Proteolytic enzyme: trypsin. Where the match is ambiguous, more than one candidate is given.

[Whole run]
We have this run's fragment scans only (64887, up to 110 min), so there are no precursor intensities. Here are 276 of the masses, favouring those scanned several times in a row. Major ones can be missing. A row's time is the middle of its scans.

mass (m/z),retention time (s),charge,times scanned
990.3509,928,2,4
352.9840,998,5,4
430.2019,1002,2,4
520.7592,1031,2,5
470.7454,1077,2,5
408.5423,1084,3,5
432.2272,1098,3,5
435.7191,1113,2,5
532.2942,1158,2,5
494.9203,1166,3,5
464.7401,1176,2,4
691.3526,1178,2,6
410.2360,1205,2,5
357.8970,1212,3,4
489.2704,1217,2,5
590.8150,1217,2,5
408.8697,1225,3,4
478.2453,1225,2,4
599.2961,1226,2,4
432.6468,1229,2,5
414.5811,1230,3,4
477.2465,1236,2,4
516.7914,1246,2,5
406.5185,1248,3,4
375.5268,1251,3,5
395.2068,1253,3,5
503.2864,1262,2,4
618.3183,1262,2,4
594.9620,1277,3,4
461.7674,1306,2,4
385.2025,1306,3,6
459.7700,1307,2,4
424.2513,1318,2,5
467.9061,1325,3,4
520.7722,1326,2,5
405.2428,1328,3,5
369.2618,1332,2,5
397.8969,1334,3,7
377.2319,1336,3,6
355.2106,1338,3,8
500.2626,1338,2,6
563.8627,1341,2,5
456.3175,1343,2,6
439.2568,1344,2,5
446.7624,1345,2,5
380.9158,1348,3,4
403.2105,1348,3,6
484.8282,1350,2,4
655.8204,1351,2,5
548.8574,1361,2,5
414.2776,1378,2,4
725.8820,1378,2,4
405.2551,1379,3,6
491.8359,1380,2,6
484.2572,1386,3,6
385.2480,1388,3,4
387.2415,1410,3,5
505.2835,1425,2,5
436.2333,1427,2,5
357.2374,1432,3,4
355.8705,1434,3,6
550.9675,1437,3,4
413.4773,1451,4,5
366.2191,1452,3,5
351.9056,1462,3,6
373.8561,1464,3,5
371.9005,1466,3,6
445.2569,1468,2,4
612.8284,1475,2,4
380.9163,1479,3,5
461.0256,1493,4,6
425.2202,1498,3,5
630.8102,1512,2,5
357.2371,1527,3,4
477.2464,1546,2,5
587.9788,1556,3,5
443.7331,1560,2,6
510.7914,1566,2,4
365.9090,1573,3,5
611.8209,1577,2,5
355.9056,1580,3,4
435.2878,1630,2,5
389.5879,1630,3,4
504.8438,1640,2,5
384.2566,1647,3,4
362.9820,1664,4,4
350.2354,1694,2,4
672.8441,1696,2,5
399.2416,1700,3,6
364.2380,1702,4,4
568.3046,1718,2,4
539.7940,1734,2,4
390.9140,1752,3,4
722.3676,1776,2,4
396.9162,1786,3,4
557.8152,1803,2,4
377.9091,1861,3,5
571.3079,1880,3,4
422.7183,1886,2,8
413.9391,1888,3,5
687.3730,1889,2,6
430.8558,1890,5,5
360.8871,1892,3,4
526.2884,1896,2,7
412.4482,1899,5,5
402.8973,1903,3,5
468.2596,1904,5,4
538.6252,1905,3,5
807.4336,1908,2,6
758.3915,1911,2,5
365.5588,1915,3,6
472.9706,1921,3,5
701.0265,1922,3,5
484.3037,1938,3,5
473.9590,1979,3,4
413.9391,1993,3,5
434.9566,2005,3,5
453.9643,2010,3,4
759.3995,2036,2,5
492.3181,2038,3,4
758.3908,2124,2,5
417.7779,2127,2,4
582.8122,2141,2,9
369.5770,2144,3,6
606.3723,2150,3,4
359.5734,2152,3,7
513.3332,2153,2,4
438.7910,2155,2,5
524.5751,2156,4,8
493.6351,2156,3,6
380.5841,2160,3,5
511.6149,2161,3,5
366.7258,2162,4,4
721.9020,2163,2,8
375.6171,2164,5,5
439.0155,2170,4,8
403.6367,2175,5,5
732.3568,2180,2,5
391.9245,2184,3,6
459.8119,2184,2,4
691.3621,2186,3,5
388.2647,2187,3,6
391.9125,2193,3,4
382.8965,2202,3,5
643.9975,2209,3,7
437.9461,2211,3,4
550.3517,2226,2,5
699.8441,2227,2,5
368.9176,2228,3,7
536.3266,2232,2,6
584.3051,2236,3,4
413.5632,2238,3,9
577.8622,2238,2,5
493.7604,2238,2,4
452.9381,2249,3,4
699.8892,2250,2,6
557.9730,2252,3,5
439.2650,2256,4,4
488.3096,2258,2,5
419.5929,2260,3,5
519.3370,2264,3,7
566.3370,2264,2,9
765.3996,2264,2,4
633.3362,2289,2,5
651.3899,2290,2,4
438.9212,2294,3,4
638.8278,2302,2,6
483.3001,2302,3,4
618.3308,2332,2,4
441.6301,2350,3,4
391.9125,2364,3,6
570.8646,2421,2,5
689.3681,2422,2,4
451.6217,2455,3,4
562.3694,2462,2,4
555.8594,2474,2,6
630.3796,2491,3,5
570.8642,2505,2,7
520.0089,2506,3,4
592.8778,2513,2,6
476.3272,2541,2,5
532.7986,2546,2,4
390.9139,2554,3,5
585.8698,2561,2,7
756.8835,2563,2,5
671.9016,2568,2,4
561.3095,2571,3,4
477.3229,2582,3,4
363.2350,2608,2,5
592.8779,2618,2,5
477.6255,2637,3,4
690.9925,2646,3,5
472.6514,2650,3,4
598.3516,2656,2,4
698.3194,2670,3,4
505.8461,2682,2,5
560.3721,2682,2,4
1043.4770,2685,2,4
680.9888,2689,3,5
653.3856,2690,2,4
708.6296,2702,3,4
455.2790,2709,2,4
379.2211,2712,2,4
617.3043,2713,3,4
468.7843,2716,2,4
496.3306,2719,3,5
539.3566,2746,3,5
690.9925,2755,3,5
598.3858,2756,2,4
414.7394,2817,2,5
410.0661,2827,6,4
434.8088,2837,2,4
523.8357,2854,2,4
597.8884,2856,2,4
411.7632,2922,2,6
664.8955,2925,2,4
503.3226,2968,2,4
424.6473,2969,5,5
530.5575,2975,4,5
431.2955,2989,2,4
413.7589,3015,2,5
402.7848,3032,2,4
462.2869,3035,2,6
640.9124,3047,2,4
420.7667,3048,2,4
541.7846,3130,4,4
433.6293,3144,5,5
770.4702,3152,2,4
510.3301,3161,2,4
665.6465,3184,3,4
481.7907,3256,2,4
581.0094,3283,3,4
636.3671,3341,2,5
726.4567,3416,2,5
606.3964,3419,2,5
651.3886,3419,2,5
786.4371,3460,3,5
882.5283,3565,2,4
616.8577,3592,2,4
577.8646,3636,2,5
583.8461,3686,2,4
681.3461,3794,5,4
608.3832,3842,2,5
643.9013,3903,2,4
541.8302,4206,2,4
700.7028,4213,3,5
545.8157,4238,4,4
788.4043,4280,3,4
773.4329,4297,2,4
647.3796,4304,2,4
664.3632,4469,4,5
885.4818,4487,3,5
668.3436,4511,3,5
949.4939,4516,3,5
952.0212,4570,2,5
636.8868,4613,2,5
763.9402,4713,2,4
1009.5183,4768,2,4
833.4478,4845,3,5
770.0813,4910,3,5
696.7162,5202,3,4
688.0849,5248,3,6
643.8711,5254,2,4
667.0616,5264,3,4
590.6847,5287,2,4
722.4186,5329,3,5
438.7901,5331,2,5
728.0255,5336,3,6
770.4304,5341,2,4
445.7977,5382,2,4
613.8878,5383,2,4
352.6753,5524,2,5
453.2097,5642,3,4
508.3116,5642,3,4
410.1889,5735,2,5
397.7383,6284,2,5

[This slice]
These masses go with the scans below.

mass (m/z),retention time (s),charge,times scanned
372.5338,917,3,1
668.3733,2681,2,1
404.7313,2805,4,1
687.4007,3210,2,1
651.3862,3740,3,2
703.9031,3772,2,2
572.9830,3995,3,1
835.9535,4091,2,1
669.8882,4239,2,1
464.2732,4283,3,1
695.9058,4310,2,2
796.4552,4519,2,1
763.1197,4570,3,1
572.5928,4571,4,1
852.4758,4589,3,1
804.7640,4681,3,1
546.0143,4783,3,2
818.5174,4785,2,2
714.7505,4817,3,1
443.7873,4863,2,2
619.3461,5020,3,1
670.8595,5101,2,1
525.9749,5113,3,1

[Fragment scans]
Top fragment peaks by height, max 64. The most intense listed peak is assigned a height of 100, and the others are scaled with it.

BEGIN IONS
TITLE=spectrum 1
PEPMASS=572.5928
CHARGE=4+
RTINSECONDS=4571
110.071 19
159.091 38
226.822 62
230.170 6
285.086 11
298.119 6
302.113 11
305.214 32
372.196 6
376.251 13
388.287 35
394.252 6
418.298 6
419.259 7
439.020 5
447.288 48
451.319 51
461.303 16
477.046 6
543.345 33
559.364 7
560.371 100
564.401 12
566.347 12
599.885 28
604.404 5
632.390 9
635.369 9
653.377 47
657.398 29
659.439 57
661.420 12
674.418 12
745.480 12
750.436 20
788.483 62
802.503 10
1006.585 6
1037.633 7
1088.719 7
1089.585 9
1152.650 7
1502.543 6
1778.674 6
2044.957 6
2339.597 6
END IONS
Fragment matches: 451.319 y1 +K(+304.21), 566.347 y2 +D, 653.377 y3 +S, 543.345 y4++ +K(+304.21), 599.885 y5++ +L, 657.398 y6++ +D, 750.436 y7++ +W, 376.251 b1 +(+304.21)-A, 447.288 b2 +A, 560.371 b3 +L, 659.439 b4 +V, 788.483 b5 +E, 1089.585 b7 +WD, 635.369 y3-H2O, 302.113 int(WD), 661.420 int(DLK(+304.21)), 159.091 immonium W, 305.214 tag ion
Putative peptide: (+304.21)-AALVEWDLK(+304.21)SDK(+304.21) (0.99)

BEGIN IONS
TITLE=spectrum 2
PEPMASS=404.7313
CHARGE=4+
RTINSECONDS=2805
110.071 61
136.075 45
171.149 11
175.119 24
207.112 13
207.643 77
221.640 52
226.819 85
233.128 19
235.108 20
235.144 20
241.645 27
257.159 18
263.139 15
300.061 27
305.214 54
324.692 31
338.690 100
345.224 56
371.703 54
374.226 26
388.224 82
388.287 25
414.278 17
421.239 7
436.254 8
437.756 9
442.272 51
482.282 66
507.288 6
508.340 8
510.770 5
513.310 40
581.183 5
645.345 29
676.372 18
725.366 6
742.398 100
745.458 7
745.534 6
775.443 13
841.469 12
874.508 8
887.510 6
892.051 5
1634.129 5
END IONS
Fragment matches: 175.119 y1 +R, 345.224 y3 +GL, 482.282 y4 +H, 241.645 y4++, 645.345 y5 +Y, 742.398 y6 +P, 371.703 y6++, 841.469 y7 +V, 421.239 y7++, 442.272 b1 +(+304.21)-H, 221.640 b1++, 513.310 b2 +A, 257.159 b2++, 676.372 b3 +Y, 338.690 b3++, 775.443 b4 +V, 388.224 b4++, 874.508 b5 +V, 437.756 b5++, 725.366 y6-NH3, 414.278 a1, 207.112 int(AY-CO), 235.108 int(AY), 235.144 int(YV-CO), 263.139 int(YV), 110.071 immonium H, 136.075 immonium Y, 305.214 tag ion
Putative peptide: (+304.21)-HAYVVPYHGLR (0.99)

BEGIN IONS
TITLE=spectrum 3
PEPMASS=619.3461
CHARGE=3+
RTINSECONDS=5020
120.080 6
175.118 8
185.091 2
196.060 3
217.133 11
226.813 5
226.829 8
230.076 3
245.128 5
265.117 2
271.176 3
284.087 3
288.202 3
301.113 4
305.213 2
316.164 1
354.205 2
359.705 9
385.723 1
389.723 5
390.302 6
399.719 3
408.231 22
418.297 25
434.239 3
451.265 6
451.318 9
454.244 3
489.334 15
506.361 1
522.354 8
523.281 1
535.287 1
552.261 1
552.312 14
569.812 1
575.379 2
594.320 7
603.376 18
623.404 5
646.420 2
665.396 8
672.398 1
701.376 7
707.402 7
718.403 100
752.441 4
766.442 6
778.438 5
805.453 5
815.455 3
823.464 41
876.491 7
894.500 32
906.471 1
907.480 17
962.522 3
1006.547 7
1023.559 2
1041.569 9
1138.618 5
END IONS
Fragment matches: 175.118 y1 +R, 288.202 y2 +I, 451.265 y3 +Y, 552.312 y4 +T, 665.396 y5 +L, 766.442 y6 +T, 823.464 y7 +G, 894.500 y8 +A, 1041.569 y9 +F, 1138.618 y10 +P, 569.812 y10++, 418.297 b1 +(+304.21)-I, 489.334 b2 +A, 603.376 b3 +N, 718.403 b4 +D, 815.455 b5 +P, 962.522 b6 +F, 271.176 y2-NH3, 434.239 y3-NH3, 535.287 y4-NH3, 805.453 y7-H2O, 876.491 y8-H2O, 1023.559 y9-H2O, 701.376 b4-NH3, 390.302 a1, 575.379 a3, 217.133 int(PF-CO), 230.076 int(ND), 245.128 int(PF), 265.117 int(TY), 301.113 int(AND), 316.164 int(PFA), 120.080 immonium F, 305.213 tag ion
Putative peptide: (+304.21)-IANDPFAGTLTYIR (0.99)

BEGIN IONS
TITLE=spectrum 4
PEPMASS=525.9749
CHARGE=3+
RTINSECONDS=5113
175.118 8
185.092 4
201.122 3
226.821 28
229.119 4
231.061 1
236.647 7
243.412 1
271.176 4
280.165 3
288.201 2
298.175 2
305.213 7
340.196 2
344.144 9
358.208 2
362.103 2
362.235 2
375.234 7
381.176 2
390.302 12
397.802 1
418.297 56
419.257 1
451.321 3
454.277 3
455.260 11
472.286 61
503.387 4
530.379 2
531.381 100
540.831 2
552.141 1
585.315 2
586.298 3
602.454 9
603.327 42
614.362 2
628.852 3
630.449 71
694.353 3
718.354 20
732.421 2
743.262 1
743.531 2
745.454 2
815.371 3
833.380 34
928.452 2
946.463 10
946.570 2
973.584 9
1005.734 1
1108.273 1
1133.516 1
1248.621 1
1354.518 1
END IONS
Fragment matches: 175.118 y1 +R, 288.201 y2 +I, 375.234 y3 +S, 472.286 y4 +P, 236.647 y4++, 603.327 y5 +M, 718.354 y6 +D, 833.380 y7 +D, 946.463 y8 +I, 418.297 b1 +(+304.21)-I, 531.381 b2 +L, 630.449 b3 +V, 743.531 b4 +I, 973.584 b6 +DD, 271.176 y2-NH3, 358.208 y3-NH3, 454.277 y4-H2O, 455.260 y4-NH3, 585.315 y5-H2O, 586.298 y5-NH3, 815.371 y7-H2O, 928.452 y8-H2O, 390.302 a1, 503.387 a2, 602.454 a3, 185.092 int(PS), 201.122 int(SI), 229.119 int(ID), 231.061 int(DD), 280.165 int(PSI-H2O), 298.175 int(PSI), 344.144 int(IDD), 362.103 int(DDM), 305.213 tag ion
Putative peptide: (+304.21)-ILVIDDMPSIR (0.99)

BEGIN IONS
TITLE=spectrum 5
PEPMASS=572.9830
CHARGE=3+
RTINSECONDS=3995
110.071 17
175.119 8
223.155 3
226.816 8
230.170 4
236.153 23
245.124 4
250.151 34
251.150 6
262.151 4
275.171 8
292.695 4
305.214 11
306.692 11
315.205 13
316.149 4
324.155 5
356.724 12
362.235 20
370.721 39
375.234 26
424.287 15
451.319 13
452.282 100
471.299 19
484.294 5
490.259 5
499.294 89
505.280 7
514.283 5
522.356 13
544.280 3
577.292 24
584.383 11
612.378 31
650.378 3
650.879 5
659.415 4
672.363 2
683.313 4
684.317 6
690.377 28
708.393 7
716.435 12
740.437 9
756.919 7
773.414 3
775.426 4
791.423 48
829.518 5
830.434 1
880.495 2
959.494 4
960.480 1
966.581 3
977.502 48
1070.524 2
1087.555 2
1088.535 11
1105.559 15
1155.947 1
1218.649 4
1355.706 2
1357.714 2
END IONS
Fragment matches: 175.119 y1 +R, 262.151 y2 +S, 375.234 y3 +I, 490.259 y4 +D, 577.292 y5 +S, 690.377 y6 +L, 791.423 y7 +T, 977.502 y8 +W, 1105.559 y9 +Q, 1218.649 y10 +L, 1355.706 y11 +H, 362.235 b1 +(+304.21)-G, 499.294 b2 +H, 250.151 b2++, 612.378 b3 +L, 306.692 b3++, 740.437 b4 +Q, 370.721 b4++, 514.283 b6++ +WT, 245.124 y2-NH3, 672.363 y6-H2O, 773.414 y7-H2O, 959.494 y8-H2O, 960.480 y8-NH3, 1087.555 y9-H2O, 1088.535 y9-NH3, 544.280 y9-H2O++, 505.280 b6-H2O++, 471.299 a2, 584.383 a3, 223.155 int(HL-CO), 251.150 int(HL), 316.149 int(LSD), 110.071 immonium H, 305.214 tag ion
Putative peptide: (+304.21)-GHLQWTLSDISR (0.99)

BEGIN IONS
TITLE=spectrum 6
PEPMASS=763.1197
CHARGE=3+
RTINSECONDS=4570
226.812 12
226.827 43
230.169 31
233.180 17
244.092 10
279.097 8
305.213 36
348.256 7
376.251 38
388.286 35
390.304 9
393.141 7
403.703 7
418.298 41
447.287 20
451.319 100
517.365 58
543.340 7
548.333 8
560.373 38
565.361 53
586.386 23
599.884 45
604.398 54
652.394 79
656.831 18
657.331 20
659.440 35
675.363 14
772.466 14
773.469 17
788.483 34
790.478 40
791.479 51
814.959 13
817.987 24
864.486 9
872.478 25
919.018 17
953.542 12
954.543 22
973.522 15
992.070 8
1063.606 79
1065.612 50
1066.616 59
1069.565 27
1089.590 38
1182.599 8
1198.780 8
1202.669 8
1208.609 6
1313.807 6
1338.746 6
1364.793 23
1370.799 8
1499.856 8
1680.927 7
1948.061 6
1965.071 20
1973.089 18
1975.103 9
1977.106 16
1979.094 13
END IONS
The same neutral mass as scan 1, at another charge and at about the same time. The peaks in common include that scan's b2, b3, b4, b5, b7, y1, y4++ and y5++.
Fragment matches: 451.319 y1 +K(+304.21), 543.340 y4++ +K(+304.21)SD, 599.884 y5++ +L, 1499.856 y7 +WD, 814.959 y8++ +E, 864.486 y9++ +V, 376.251 b1 +(+304.21)-A, 447.287 b2 +A, 560.373 b3 +L, 659.440 b4 +V, 788.483 b5 +E, 1089.590 b7 +WD, 1202.669 b8 +L, 817.987 b9++ +K(+304.21), 919.018 b11++ +SD, 548.333 y2-H2O, 348.256 a1, 305.213 tag ion
Putative peptide: (+304.21)-AALVEWDLK(+304.21)SDK(+304.21) (0.99)
Further peaks fit a co-eluting peptide: (+304.21)-LVSWYDNETGYSNK(+304.21) [z=3] - 517.365 b2, 565.361 y2, 604.398 b3, 652.394 y3, 790.478 b4, 872.478 y5, 953.542 b5, 973.522 y6

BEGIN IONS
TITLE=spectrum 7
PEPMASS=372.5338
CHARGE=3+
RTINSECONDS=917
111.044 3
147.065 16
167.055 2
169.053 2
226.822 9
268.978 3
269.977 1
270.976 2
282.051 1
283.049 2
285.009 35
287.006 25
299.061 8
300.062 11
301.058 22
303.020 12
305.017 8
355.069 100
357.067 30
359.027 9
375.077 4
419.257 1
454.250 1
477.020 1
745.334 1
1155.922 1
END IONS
Fragment matches: 454.250 y4, 419.257 b1 +(+304.21)-N
Putative peptide: (+304.21)-NENHAAR (0.45)

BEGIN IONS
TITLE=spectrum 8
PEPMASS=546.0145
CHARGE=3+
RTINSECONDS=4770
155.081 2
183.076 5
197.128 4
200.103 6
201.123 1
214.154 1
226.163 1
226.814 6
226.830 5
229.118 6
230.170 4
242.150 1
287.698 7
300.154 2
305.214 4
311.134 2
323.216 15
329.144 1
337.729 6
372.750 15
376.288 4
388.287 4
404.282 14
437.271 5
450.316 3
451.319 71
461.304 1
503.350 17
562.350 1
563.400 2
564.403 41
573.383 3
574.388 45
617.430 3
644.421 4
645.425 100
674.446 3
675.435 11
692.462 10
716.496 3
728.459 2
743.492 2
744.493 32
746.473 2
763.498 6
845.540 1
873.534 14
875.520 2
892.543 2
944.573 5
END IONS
Fragment matches: 451.319 y1 +K(+304.21), 226.163 y1++, 564.403 y2 +L, 692.462 y3 +Q, 763.498 y4 +A, 892.543 y5 +E, 404.282 b1 +(+304.21)-V, 503.350 b2 +V, 574.388 b3 +A, 645.425 b4 +A, 744.493 b5 +V, 873.534 b6 +E, 944.573 b7 +A, 675.435 y3-NH3, 746.473 y4-NH3, 875.520 y5-NH3, 376.288 a1, 617.430 a4, 716.496 a5, 845.540 a6, 200.103 int(AQ), 201.123 int(VE-CO), 214.154 int(QL-CO), 229.118 int(VE), 242.150 int(QL), 300.154 int(AVE), 311.134 int(EAQ-H2O), 329.144 int(EAQ), 305.214 tag ion
Putative peptide: (+304.21)-VVAAVEAQLK(+304.21) (0.99)

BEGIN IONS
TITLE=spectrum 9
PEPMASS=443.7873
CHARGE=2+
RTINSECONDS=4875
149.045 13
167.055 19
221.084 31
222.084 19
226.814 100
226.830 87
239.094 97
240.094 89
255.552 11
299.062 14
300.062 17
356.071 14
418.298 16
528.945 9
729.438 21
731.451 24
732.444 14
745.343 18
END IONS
Fragment matches: nothing assigned
Putative peptide: not identified

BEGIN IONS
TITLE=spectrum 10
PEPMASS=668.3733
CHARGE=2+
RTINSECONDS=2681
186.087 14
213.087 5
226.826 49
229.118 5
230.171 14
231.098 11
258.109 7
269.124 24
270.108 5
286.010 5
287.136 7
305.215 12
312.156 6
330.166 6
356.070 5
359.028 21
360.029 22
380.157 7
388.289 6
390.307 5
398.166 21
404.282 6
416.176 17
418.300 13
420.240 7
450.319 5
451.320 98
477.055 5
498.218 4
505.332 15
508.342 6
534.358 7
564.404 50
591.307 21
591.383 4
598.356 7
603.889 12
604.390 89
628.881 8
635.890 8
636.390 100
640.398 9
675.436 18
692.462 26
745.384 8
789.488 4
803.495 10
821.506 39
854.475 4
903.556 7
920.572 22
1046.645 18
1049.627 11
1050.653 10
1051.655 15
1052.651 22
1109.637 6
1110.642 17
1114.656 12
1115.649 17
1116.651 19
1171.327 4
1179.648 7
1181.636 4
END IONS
Fragment matches: 451.320 y1 +K(+304.21), 564.404 y2 +L, 692.462 y3 +Q, 821.506 y4 +E, 920.572 y5 +V, 186.087 b2 +NA, 287.136 b3 +T, 416.176 b4 +E, 675.436 y3-NH3, 803.495 y4-H2O, 269.124 b3-H2O, 270.108 b3-NH3, 398.166 b4-H2O, 498.218 b5-NH3, 312.156 int(TEV-H2O), 330.166 int(TEV), 305.215 tag ion
Putative peptide: NATEVEQLK(+304.21) (0.99)

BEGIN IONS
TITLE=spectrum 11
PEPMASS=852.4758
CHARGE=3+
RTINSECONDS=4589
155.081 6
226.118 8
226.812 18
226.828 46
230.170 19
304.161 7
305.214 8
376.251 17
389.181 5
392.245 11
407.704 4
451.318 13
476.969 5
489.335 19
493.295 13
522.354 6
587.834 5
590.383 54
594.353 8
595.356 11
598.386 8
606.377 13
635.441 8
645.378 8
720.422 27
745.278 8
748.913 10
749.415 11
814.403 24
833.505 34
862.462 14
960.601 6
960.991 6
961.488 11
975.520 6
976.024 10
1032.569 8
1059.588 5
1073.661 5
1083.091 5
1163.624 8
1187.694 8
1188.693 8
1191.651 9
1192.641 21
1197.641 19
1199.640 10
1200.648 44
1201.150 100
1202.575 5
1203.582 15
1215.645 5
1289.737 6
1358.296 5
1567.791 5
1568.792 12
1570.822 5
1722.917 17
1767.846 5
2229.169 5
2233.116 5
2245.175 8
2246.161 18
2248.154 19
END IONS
Fragment matches: 451.318 y1 +K(+304.21), 522.354 y2 +A, 635.441 y3 +L, 748.913 y11++, 1722.917 y13 +PE, 975.520 y15++ +NL, 392.245 b1 +(+304.21)-S, 493.295 b2 +T, 606.377 b3 +L, 720.422 b4 +N, 833.505 b5 +L, 1059.588 b7 +PE, 960.991 b15++, 587.834 y8-NH3++, 1199.640 b9-H2O, 1200.648 b9-NH3, 305.214 tag ion, 749.415 y11++ isotope, 961.488 b15++ isotope, 976.024 y15++ isotope
Putative peptide: (+304.21)-STLNLPETGFPMRGDLAK(+304.21) (0.99)

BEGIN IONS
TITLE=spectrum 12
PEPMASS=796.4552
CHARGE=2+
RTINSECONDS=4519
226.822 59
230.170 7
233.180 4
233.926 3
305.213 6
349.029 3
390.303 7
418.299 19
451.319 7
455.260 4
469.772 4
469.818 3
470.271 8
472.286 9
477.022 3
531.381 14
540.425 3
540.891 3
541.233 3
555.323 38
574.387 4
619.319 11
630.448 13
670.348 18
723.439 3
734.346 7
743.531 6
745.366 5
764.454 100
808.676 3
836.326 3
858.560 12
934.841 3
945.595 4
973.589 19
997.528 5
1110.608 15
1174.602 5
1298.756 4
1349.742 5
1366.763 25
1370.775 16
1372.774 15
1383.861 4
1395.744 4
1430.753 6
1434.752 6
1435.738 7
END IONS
Relative to scan 4, the neutral mass is about 15.99 Da heavier. The peaks in common include that scan's b1, b2, b3, b4, b6 and y4. Moved by the same mass: scan 4's y5 to 619.319, y6 to 734.346.
Fragment matches: 472.286 y4, 619.319 y5 +M(+15.99), 734.346 y6 +D, 1174.602 y10, 418.299 b1 +(+304.21)-I, 531.381 b2 +L, 630.448 b3 +V, 743.531 b4 +I, 858.560 b5 +D, 973.589 b6 +D, 455.260 y4-NH3, 555.323 y5-CH4SO, 670.348 y6-CH4SO, 997.528 y9-CH4SO, 1110.608 y10-CH4SO, 390.303 a1, 945.595 a6, 764.454 parent-CH4SO++, 305.213 tag ion
Putative peptide: (+304.21)-ILVIDDM(+15.99)PSIR (0.99)

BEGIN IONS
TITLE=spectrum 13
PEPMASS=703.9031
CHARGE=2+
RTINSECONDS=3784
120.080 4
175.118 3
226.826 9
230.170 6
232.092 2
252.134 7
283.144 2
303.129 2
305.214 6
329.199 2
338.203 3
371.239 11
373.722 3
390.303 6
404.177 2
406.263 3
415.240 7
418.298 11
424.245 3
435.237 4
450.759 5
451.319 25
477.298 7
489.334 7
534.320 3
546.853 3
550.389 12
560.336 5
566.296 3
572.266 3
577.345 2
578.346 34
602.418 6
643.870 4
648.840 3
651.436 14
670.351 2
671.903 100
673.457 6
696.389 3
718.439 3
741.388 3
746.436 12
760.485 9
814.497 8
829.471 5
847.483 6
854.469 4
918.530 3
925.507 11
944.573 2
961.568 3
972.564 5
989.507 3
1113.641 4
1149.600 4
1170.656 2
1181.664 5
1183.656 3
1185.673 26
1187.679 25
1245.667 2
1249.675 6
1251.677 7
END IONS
Fragment matches: 175.118 y1 +R, 435.237 y3 +M(+15.99)I, 989.507 y9, 418.298 b1 +(+304.21)-I, 489.334 b2 +A, 602.418 b3 +L, 673.457 b4 +A, 760.485 b5 +S, 972.564 b7 +PD, 371.239 y3-CH4SO, 670.351 y6-CH4SO, 741.388 y7-CH4SO, 854.469 y8-CH4SO, 925.507 y9-CH4SO, 390.303 a1, 944.573 a7, 671.903 parent-CH4SO++, 305.214 tag ion
Putative peptide: (+304.21)-IALASPDM(+15.99)IR (0.90)

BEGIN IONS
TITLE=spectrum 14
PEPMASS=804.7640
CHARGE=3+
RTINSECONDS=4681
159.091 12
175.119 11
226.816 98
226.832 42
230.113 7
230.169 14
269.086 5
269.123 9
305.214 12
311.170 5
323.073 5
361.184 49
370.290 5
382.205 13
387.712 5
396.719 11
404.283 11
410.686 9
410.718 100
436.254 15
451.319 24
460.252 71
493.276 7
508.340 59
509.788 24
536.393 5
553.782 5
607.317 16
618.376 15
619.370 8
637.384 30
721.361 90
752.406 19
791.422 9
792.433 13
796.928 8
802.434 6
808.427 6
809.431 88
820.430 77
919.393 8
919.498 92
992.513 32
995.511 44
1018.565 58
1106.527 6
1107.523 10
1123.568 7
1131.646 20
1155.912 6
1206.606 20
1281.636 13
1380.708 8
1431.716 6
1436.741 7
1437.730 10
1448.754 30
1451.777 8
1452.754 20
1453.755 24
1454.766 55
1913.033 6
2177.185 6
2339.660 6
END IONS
Fragment matches: 451.319 y1 +K(+304.21), 508.340 y2 +G, 637.384 y3 +E, 752.406 y4 +D, 809.431 y5 +G, 995.511 y6 +W, 1123.568 y7 +Q, 1281.636 y9 +GT, 796.928 y12++ +VVL, 436.254 b1 +(+304.21)-M, 493.276 b2 +G, 607.317 b3 +N, 721.361 b4 +N, 820.430 b5 +V, 919.498 b6 +V, 1018.565 b7 +V, 1131.646 b8 +L, 619.370 y3-H2O, 791.422 y5-H2O, 1206.606 y8-H2O, 792.433 a5, 230.113 int(TQ), 159.091 immonium W, 305.214 tag ion
Putative peptide: (+304.21)-MGNNVVVLGTQWGDEGK(+304.21) (0.99)

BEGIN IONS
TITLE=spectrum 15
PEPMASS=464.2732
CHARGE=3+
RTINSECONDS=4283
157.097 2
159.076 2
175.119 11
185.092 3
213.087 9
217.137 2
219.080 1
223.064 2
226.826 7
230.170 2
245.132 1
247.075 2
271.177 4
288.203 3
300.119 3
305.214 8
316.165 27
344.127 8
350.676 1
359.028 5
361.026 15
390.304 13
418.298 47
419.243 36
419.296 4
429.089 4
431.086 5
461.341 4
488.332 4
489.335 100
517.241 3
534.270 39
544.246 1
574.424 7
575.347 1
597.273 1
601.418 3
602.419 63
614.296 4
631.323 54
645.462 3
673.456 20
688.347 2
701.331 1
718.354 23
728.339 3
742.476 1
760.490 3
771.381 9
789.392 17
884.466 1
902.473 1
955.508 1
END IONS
Relative to scan 13, the neutral mass is about 15.99 Da lighter. The peaks in common include scan 13's b1, b2, b3, b4, b5 and y1. Shifted by that mass: that scan's y3 to 419.243.
Fragment matches: 175.119 y1 +R, 288.203 y2 +I, 419.243 y3 +M, 534.270 y4 +D, 631.323 y5 +P, 316.165 y5++, 718.354 y6 +S, 789.392 y7 +A, 902.473 y8 +L, 418.298 b1 +(+304.21)-I, 489.335 b2 +A, 602.419 b3 +L, 673.456 b4 +A, 760.490 b5 +S, 271.177 y2-NH3, 517.241 y4-NH3, 614.296 y5-NH3, 701.331 y6-NH3, 350.676 y6-H2O++, 771.381 y7-H2O, 884.466 y8-H2O, 955.508 y9-H2O, 742.476 b5-H2O, 390.304 a1, 461.341 a2, 574.424 a3, 645.462 a4, 157.097 int(SP-CO), 159.076 int(AS), 185.092 int(SP), 213.087 int(PD), 217.137 int(MI-CO), 219.080 int(DM-CO), 245.132 int(MI), 247.075 int(DM), 300.119 int(SPD), 344.127 int(PDM), 305.214 tag ion
Putative peptide: (+304.21)-IALASPDMIR (0.99)

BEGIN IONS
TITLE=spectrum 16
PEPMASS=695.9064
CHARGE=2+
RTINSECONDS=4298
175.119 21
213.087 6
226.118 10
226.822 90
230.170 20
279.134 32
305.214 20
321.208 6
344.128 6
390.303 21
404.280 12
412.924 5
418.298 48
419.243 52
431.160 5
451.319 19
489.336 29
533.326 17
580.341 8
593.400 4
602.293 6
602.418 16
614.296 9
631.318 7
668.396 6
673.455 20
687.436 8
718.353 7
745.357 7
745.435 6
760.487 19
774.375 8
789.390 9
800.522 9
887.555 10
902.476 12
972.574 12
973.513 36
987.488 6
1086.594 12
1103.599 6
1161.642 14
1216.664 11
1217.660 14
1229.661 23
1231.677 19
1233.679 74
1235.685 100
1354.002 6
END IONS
The same neutral mass as scan 15, in a different charge state and at about the same time. Shared peaks include scan 15's b4, b5, y1, y3, y5, y6, y7 and y8.
Fragment matches: 175.119 y1 +R, 419.243 y3 +MI, 631.318 y5 +PD, 718.353 y6 +S, 789.390 y7 +A, 902.476 y8 +L, 973.513 y9 +A, 418.298 b1 +(+304.21)-I, 489.336 b2 +A, 602.418 b3 +L, 673.455 b4 +A, 760.487 b5 +S, 972.574 b7 +PD, 1103.599 b8 +M, 614.296 y5-NH3, 390.303 a1, 344.128 int(PDM), 431.160 int(SPDM), 305.214 tag ion
Putative peptide: (+304.21)-IALASPDMIR (0.99)

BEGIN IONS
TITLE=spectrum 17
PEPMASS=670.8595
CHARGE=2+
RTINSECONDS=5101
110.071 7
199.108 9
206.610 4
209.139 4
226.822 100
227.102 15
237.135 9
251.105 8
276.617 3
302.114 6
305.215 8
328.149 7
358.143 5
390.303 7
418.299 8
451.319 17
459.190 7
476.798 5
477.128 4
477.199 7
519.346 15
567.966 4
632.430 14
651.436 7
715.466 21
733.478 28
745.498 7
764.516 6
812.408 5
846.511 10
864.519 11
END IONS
Fragment matches: 251.105 y2 +TM, 477.199 y4 +PE, 418.299 b1 +(+304.21)-L, 519.346 b2 +T, 632.430 b3 +L, 733.478 b4 +T, 864.519 b5 +M, 459.190 y4-H2O, 715.466 b4-H2O, 846.511 b5-H2O, 390.303 a1, 328.149 int(PET), 358.143 int(MPE), 305.215 tag ion
Putative peptide: (+304.21)-LTLTMPETM (0.85); or (+304.21)-ITLTMPETM (0.15)

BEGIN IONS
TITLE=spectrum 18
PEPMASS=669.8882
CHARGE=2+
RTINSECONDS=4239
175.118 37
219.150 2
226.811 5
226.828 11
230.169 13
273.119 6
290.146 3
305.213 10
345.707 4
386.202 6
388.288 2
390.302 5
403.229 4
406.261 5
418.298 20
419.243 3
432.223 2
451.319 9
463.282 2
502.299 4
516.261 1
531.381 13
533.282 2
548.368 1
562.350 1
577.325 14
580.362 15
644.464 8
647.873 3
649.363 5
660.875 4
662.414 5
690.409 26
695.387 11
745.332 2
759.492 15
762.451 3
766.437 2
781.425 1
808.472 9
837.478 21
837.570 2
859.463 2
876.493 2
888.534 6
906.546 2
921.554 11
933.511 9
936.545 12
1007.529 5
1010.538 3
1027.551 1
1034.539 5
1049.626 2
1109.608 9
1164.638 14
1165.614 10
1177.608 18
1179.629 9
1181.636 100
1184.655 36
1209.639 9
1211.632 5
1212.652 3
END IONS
Fragment matches: 175.118 y1 +R, 290.146 y2 +D, 403.229 y3 +L, 502.299 y4 +V, 649.363 y5 +F, 762.451 y6 +I, 876.493 y7 +N, 933.511 y8 +G, 406.261 b1 +(+304.21)-T, 463.282 b2 +G, 577.325 b3 +N, 690.409 b4 +I, 837.478 b5 +F, 936.545 b6 +V, 1049.626 b7 +L, 273.119 y2-NH3, 386.202 y3-NH3, 859.463 y7-NH3, 662.414 a4, 660.875 parent-H2O++, 432.223 int(GNIF), 305.213 tag ion
Putative peptide: (+304.21)-TGNIFVLDR (0.99)

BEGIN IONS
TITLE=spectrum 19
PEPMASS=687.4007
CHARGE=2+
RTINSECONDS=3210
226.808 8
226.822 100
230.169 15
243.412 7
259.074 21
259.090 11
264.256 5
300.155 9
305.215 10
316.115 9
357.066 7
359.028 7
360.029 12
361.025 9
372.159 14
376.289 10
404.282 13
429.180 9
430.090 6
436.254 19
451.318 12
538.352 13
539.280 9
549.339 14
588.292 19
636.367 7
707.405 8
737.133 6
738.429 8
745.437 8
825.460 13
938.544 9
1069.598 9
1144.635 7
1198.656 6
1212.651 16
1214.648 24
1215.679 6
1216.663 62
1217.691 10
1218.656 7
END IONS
Fragment matches: 451.318 y1 +K(+304.21), 538.352 y2 +S, 738.429 y4 +AE, 825.460 y5 +S, 938.544 y6 +L, 436.254 b1 +(+304.21)-M, 549.339 b2 +L, 636.367 b3 +S, 707.405 b4 +A, 305.215 tag ion
Putative peptide: (+304.21)-MLSAESK(+304.21) (0.99)

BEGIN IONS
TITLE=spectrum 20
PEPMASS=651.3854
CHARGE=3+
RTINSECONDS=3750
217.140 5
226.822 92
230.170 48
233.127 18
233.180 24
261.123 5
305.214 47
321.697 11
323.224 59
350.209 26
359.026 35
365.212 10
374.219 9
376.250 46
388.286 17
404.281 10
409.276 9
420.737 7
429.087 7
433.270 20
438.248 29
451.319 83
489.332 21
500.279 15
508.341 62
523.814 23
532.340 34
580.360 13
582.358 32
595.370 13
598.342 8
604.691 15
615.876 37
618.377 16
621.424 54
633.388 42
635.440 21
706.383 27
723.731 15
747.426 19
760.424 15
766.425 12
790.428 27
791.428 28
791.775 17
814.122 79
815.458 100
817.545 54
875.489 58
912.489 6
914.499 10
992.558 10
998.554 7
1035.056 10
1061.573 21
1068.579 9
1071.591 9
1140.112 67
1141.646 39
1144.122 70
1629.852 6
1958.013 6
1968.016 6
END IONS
Fragment matches: 451.319 y1 +K(+304.21), 508.341 y2 +G, 621.424 y3 +I, 817.545 y5 +PV, 409.276 y5++, 433.270 b1 +(+304.21)-Q, 532.340 b2 +V, 633.388 b3 +T, 747.426 b4 +N, 875.489 b5 +Q, 305.214 tag ion
Putative peptide: (+304.21)-QVTNQPYPVIGK(+304.21) (0.99)

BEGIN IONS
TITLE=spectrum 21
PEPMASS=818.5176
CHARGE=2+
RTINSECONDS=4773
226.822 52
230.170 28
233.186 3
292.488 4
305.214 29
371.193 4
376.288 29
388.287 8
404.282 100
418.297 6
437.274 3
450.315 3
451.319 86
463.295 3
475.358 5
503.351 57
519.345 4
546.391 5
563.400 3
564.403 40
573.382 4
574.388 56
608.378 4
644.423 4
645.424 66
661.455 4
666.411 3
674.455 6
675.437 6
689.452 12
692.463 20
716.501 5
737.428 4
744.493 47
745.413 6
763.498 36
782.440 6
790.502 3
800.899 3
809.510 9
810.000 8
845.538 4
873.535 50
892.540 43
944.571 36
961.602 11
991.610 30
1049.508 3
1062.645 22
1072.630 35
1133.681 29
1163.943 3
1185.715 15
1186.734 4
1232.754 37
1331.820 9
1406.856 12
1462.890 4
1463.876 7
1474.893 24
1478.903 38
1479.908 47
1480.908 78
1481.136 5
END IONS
The same neutral mass as scan 8, at another charge and at about the same time. Recurring here: scan 8's b5, b6, b7, y1, y2, y3, y4 and y5.
Fragment matches: 451.319 y1 +K(+304.21), 564.403 y2 +L, 692.463 y3 +Q, 763.498 y4 +A, 892.540 y5 +E, 991.610 y6 +V, 1062.645 y7 +A, 1133.681 y8 +A, 1232.754 y9 +V, 404.282 b1 +(+304.21)-V, 503.351 b2 +V, 574.388 b3 +A, 645.424 b4 +A, 744.493 b5 +V, 873.535 b6 +E, 944.571 b7 +A, 1072.630 b8 +Q, 1185.715 b9 +L, 674.455 y3-H2O, 675.437 y3-NH3, 376.288 a1, 475.358 a2, 546.391 a3, 716.501 a5, 845.538 a6, 809.510 parent-H2O++, 810.000 parent-NH3++, 371.193 int(AAVE), 305.214 tag ion
Putative peptide: (+304.21)-VVAAVEAQLK(+304.21) (0.99)

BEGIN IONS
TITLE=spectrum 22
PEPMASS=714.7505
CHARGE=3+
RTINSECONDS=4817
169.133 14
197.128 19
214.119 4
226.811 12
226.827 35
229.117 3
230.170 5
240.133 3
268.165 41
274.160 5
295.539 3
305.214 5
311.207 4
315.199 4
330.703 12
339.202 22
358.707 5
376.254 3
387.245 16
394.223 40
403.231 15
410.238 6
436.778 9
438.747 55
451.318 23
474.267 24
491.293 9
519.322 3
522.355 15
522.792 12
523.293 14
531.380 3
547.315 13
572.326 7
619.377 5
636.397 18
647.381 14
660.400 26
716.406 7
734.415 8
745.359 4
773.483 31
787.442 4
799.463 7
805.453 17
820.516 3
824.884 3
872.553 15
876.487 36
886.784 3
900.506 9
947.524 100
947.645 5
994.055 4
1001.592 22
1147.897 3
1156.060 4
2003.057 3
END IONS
Fragment matches: 451.318 y1 +K(+304.21), 522.355 y2 +A, 636.397 y3 +N, 799.463 y4 +Y, 900.506 y5 +T, 547.315 b2 +(+304.21)-NQ, 660.400 b3 +I, 773.483 b4 +L, 872.553 b5 +V, 1001.592 b6 +E, 619.377 y3-NH3, 519.322 a2, 305.214 tag ion
Putative peptide: (+304.21)-NQILVELQTYNAK(+304.21) (0.99)

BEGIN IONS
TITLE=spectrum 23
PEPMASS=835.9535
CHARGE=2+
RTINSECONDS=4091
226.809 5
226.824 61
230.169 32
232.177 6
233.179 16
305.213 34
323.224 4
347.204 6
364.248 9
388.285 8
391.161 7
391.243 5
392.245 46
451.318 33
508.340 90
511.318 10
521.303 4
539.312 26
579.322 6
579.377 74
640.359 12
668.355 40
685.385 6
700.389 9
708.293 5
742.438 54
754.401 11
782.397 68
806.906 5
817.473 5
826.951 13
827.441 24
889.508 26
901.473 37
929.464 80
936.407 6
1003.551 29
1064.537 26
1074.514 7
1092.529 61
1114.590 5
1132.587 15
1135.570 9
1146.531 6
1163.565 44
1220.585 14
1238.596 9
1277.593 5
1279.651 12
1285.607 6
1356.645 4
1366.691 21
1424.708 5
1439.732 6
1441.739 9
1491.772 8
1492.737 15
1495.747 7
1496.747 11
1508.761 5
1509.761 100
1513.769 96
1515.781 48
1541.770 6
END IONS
Fragment matches: 451.318 y1 +K(+304.21), 508.340 y2 +G, 579.377 y3 +A, 742.438 y4 +Y, 889.508 y5 +F, 1003.551 y6 +N, 1132.587 y7 +E, 1279.651 y8 +F, 392.245 b1 +(+304.21)-S, 539.312 b2 +F, 668.355 b3 +E, 782.397 b4 +N, 929.464 b5 +F, 1092.529 b6 +Y, 1163.565 b7 +A, 1220.585 b8 +G, 1114.590 y7-H2O, 521.303 b2-H2O, 1074.514 b6-H2O, 1146.531 b7-NH3, 364.248 a1, 511.318 a2, 640.359 a3, 754.401 a4, 901.473 a5, 1064.537 a6, 1135.570 a7, 826.951 parent-H2O++, 827.441 parent-NH3++, 391.161 int(FEN), 305.213 tag ion
Putative peptide: (+304.21)-SFENFYAGK(+304.21) (0.99)

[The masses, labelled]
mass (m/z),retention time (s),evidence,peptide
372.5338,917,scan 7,(+304.21)-NENHAAR (only a guess)
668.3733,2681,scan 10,NATEVEQLK(+304.21)
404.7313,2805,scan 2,(+304.21)-HAYVVPYHGLR
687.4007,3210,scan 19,(+304.21)-MLSAESK(+304.21)
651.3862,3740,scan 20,(+304.21)-QVTNQPYPVIGK(+304.21)
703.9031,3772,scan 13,(+304.21)-IALASPDM(+15.99)IR
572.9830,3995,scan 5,(+304.21)-GHLQWTLSDISR
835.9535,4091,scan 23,(+304.21)-SFENFYAGK(+304.21)
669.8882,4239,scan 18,(+304.21)-TGNIFVLDR
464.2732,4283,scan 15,(+304.21)-IALASPDMIR
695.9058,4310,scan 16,(+304.21)-IALASPDMIR
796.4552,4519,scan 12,(+304.21)-ILVIDDM(+15.99)PSIR
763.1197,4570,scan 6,(+304.21)-AALVEWDLK(+304.21)SDK(+304.21)
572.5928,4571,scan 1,(+304.21)-AALVEWDLK(+304.21)SDK(+304.21)
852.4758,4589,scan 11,(+304.21)-STLNLPETGFPMRGDLAK(+304.21)
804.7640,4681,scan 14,(+304.21)-MGNNVVVLGTQWGDEGK(+304.21)
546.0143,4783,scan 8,(+304.21)-VVAAVEAQLK(+304.21)
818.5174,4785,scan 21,(+304.21)-VVAAVEAQLK(+304.21)
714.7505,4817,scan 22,(+304.21)-NQILVELQTYNAK(+304.21)
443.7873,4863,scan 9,unknown
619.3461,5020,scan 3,(+304.21)-IANDPFAGTLTYIR
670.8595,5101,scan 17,(+304.21)-LTLTMPETM
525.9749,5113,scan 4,(+304.21)-ILVIDDMPSIR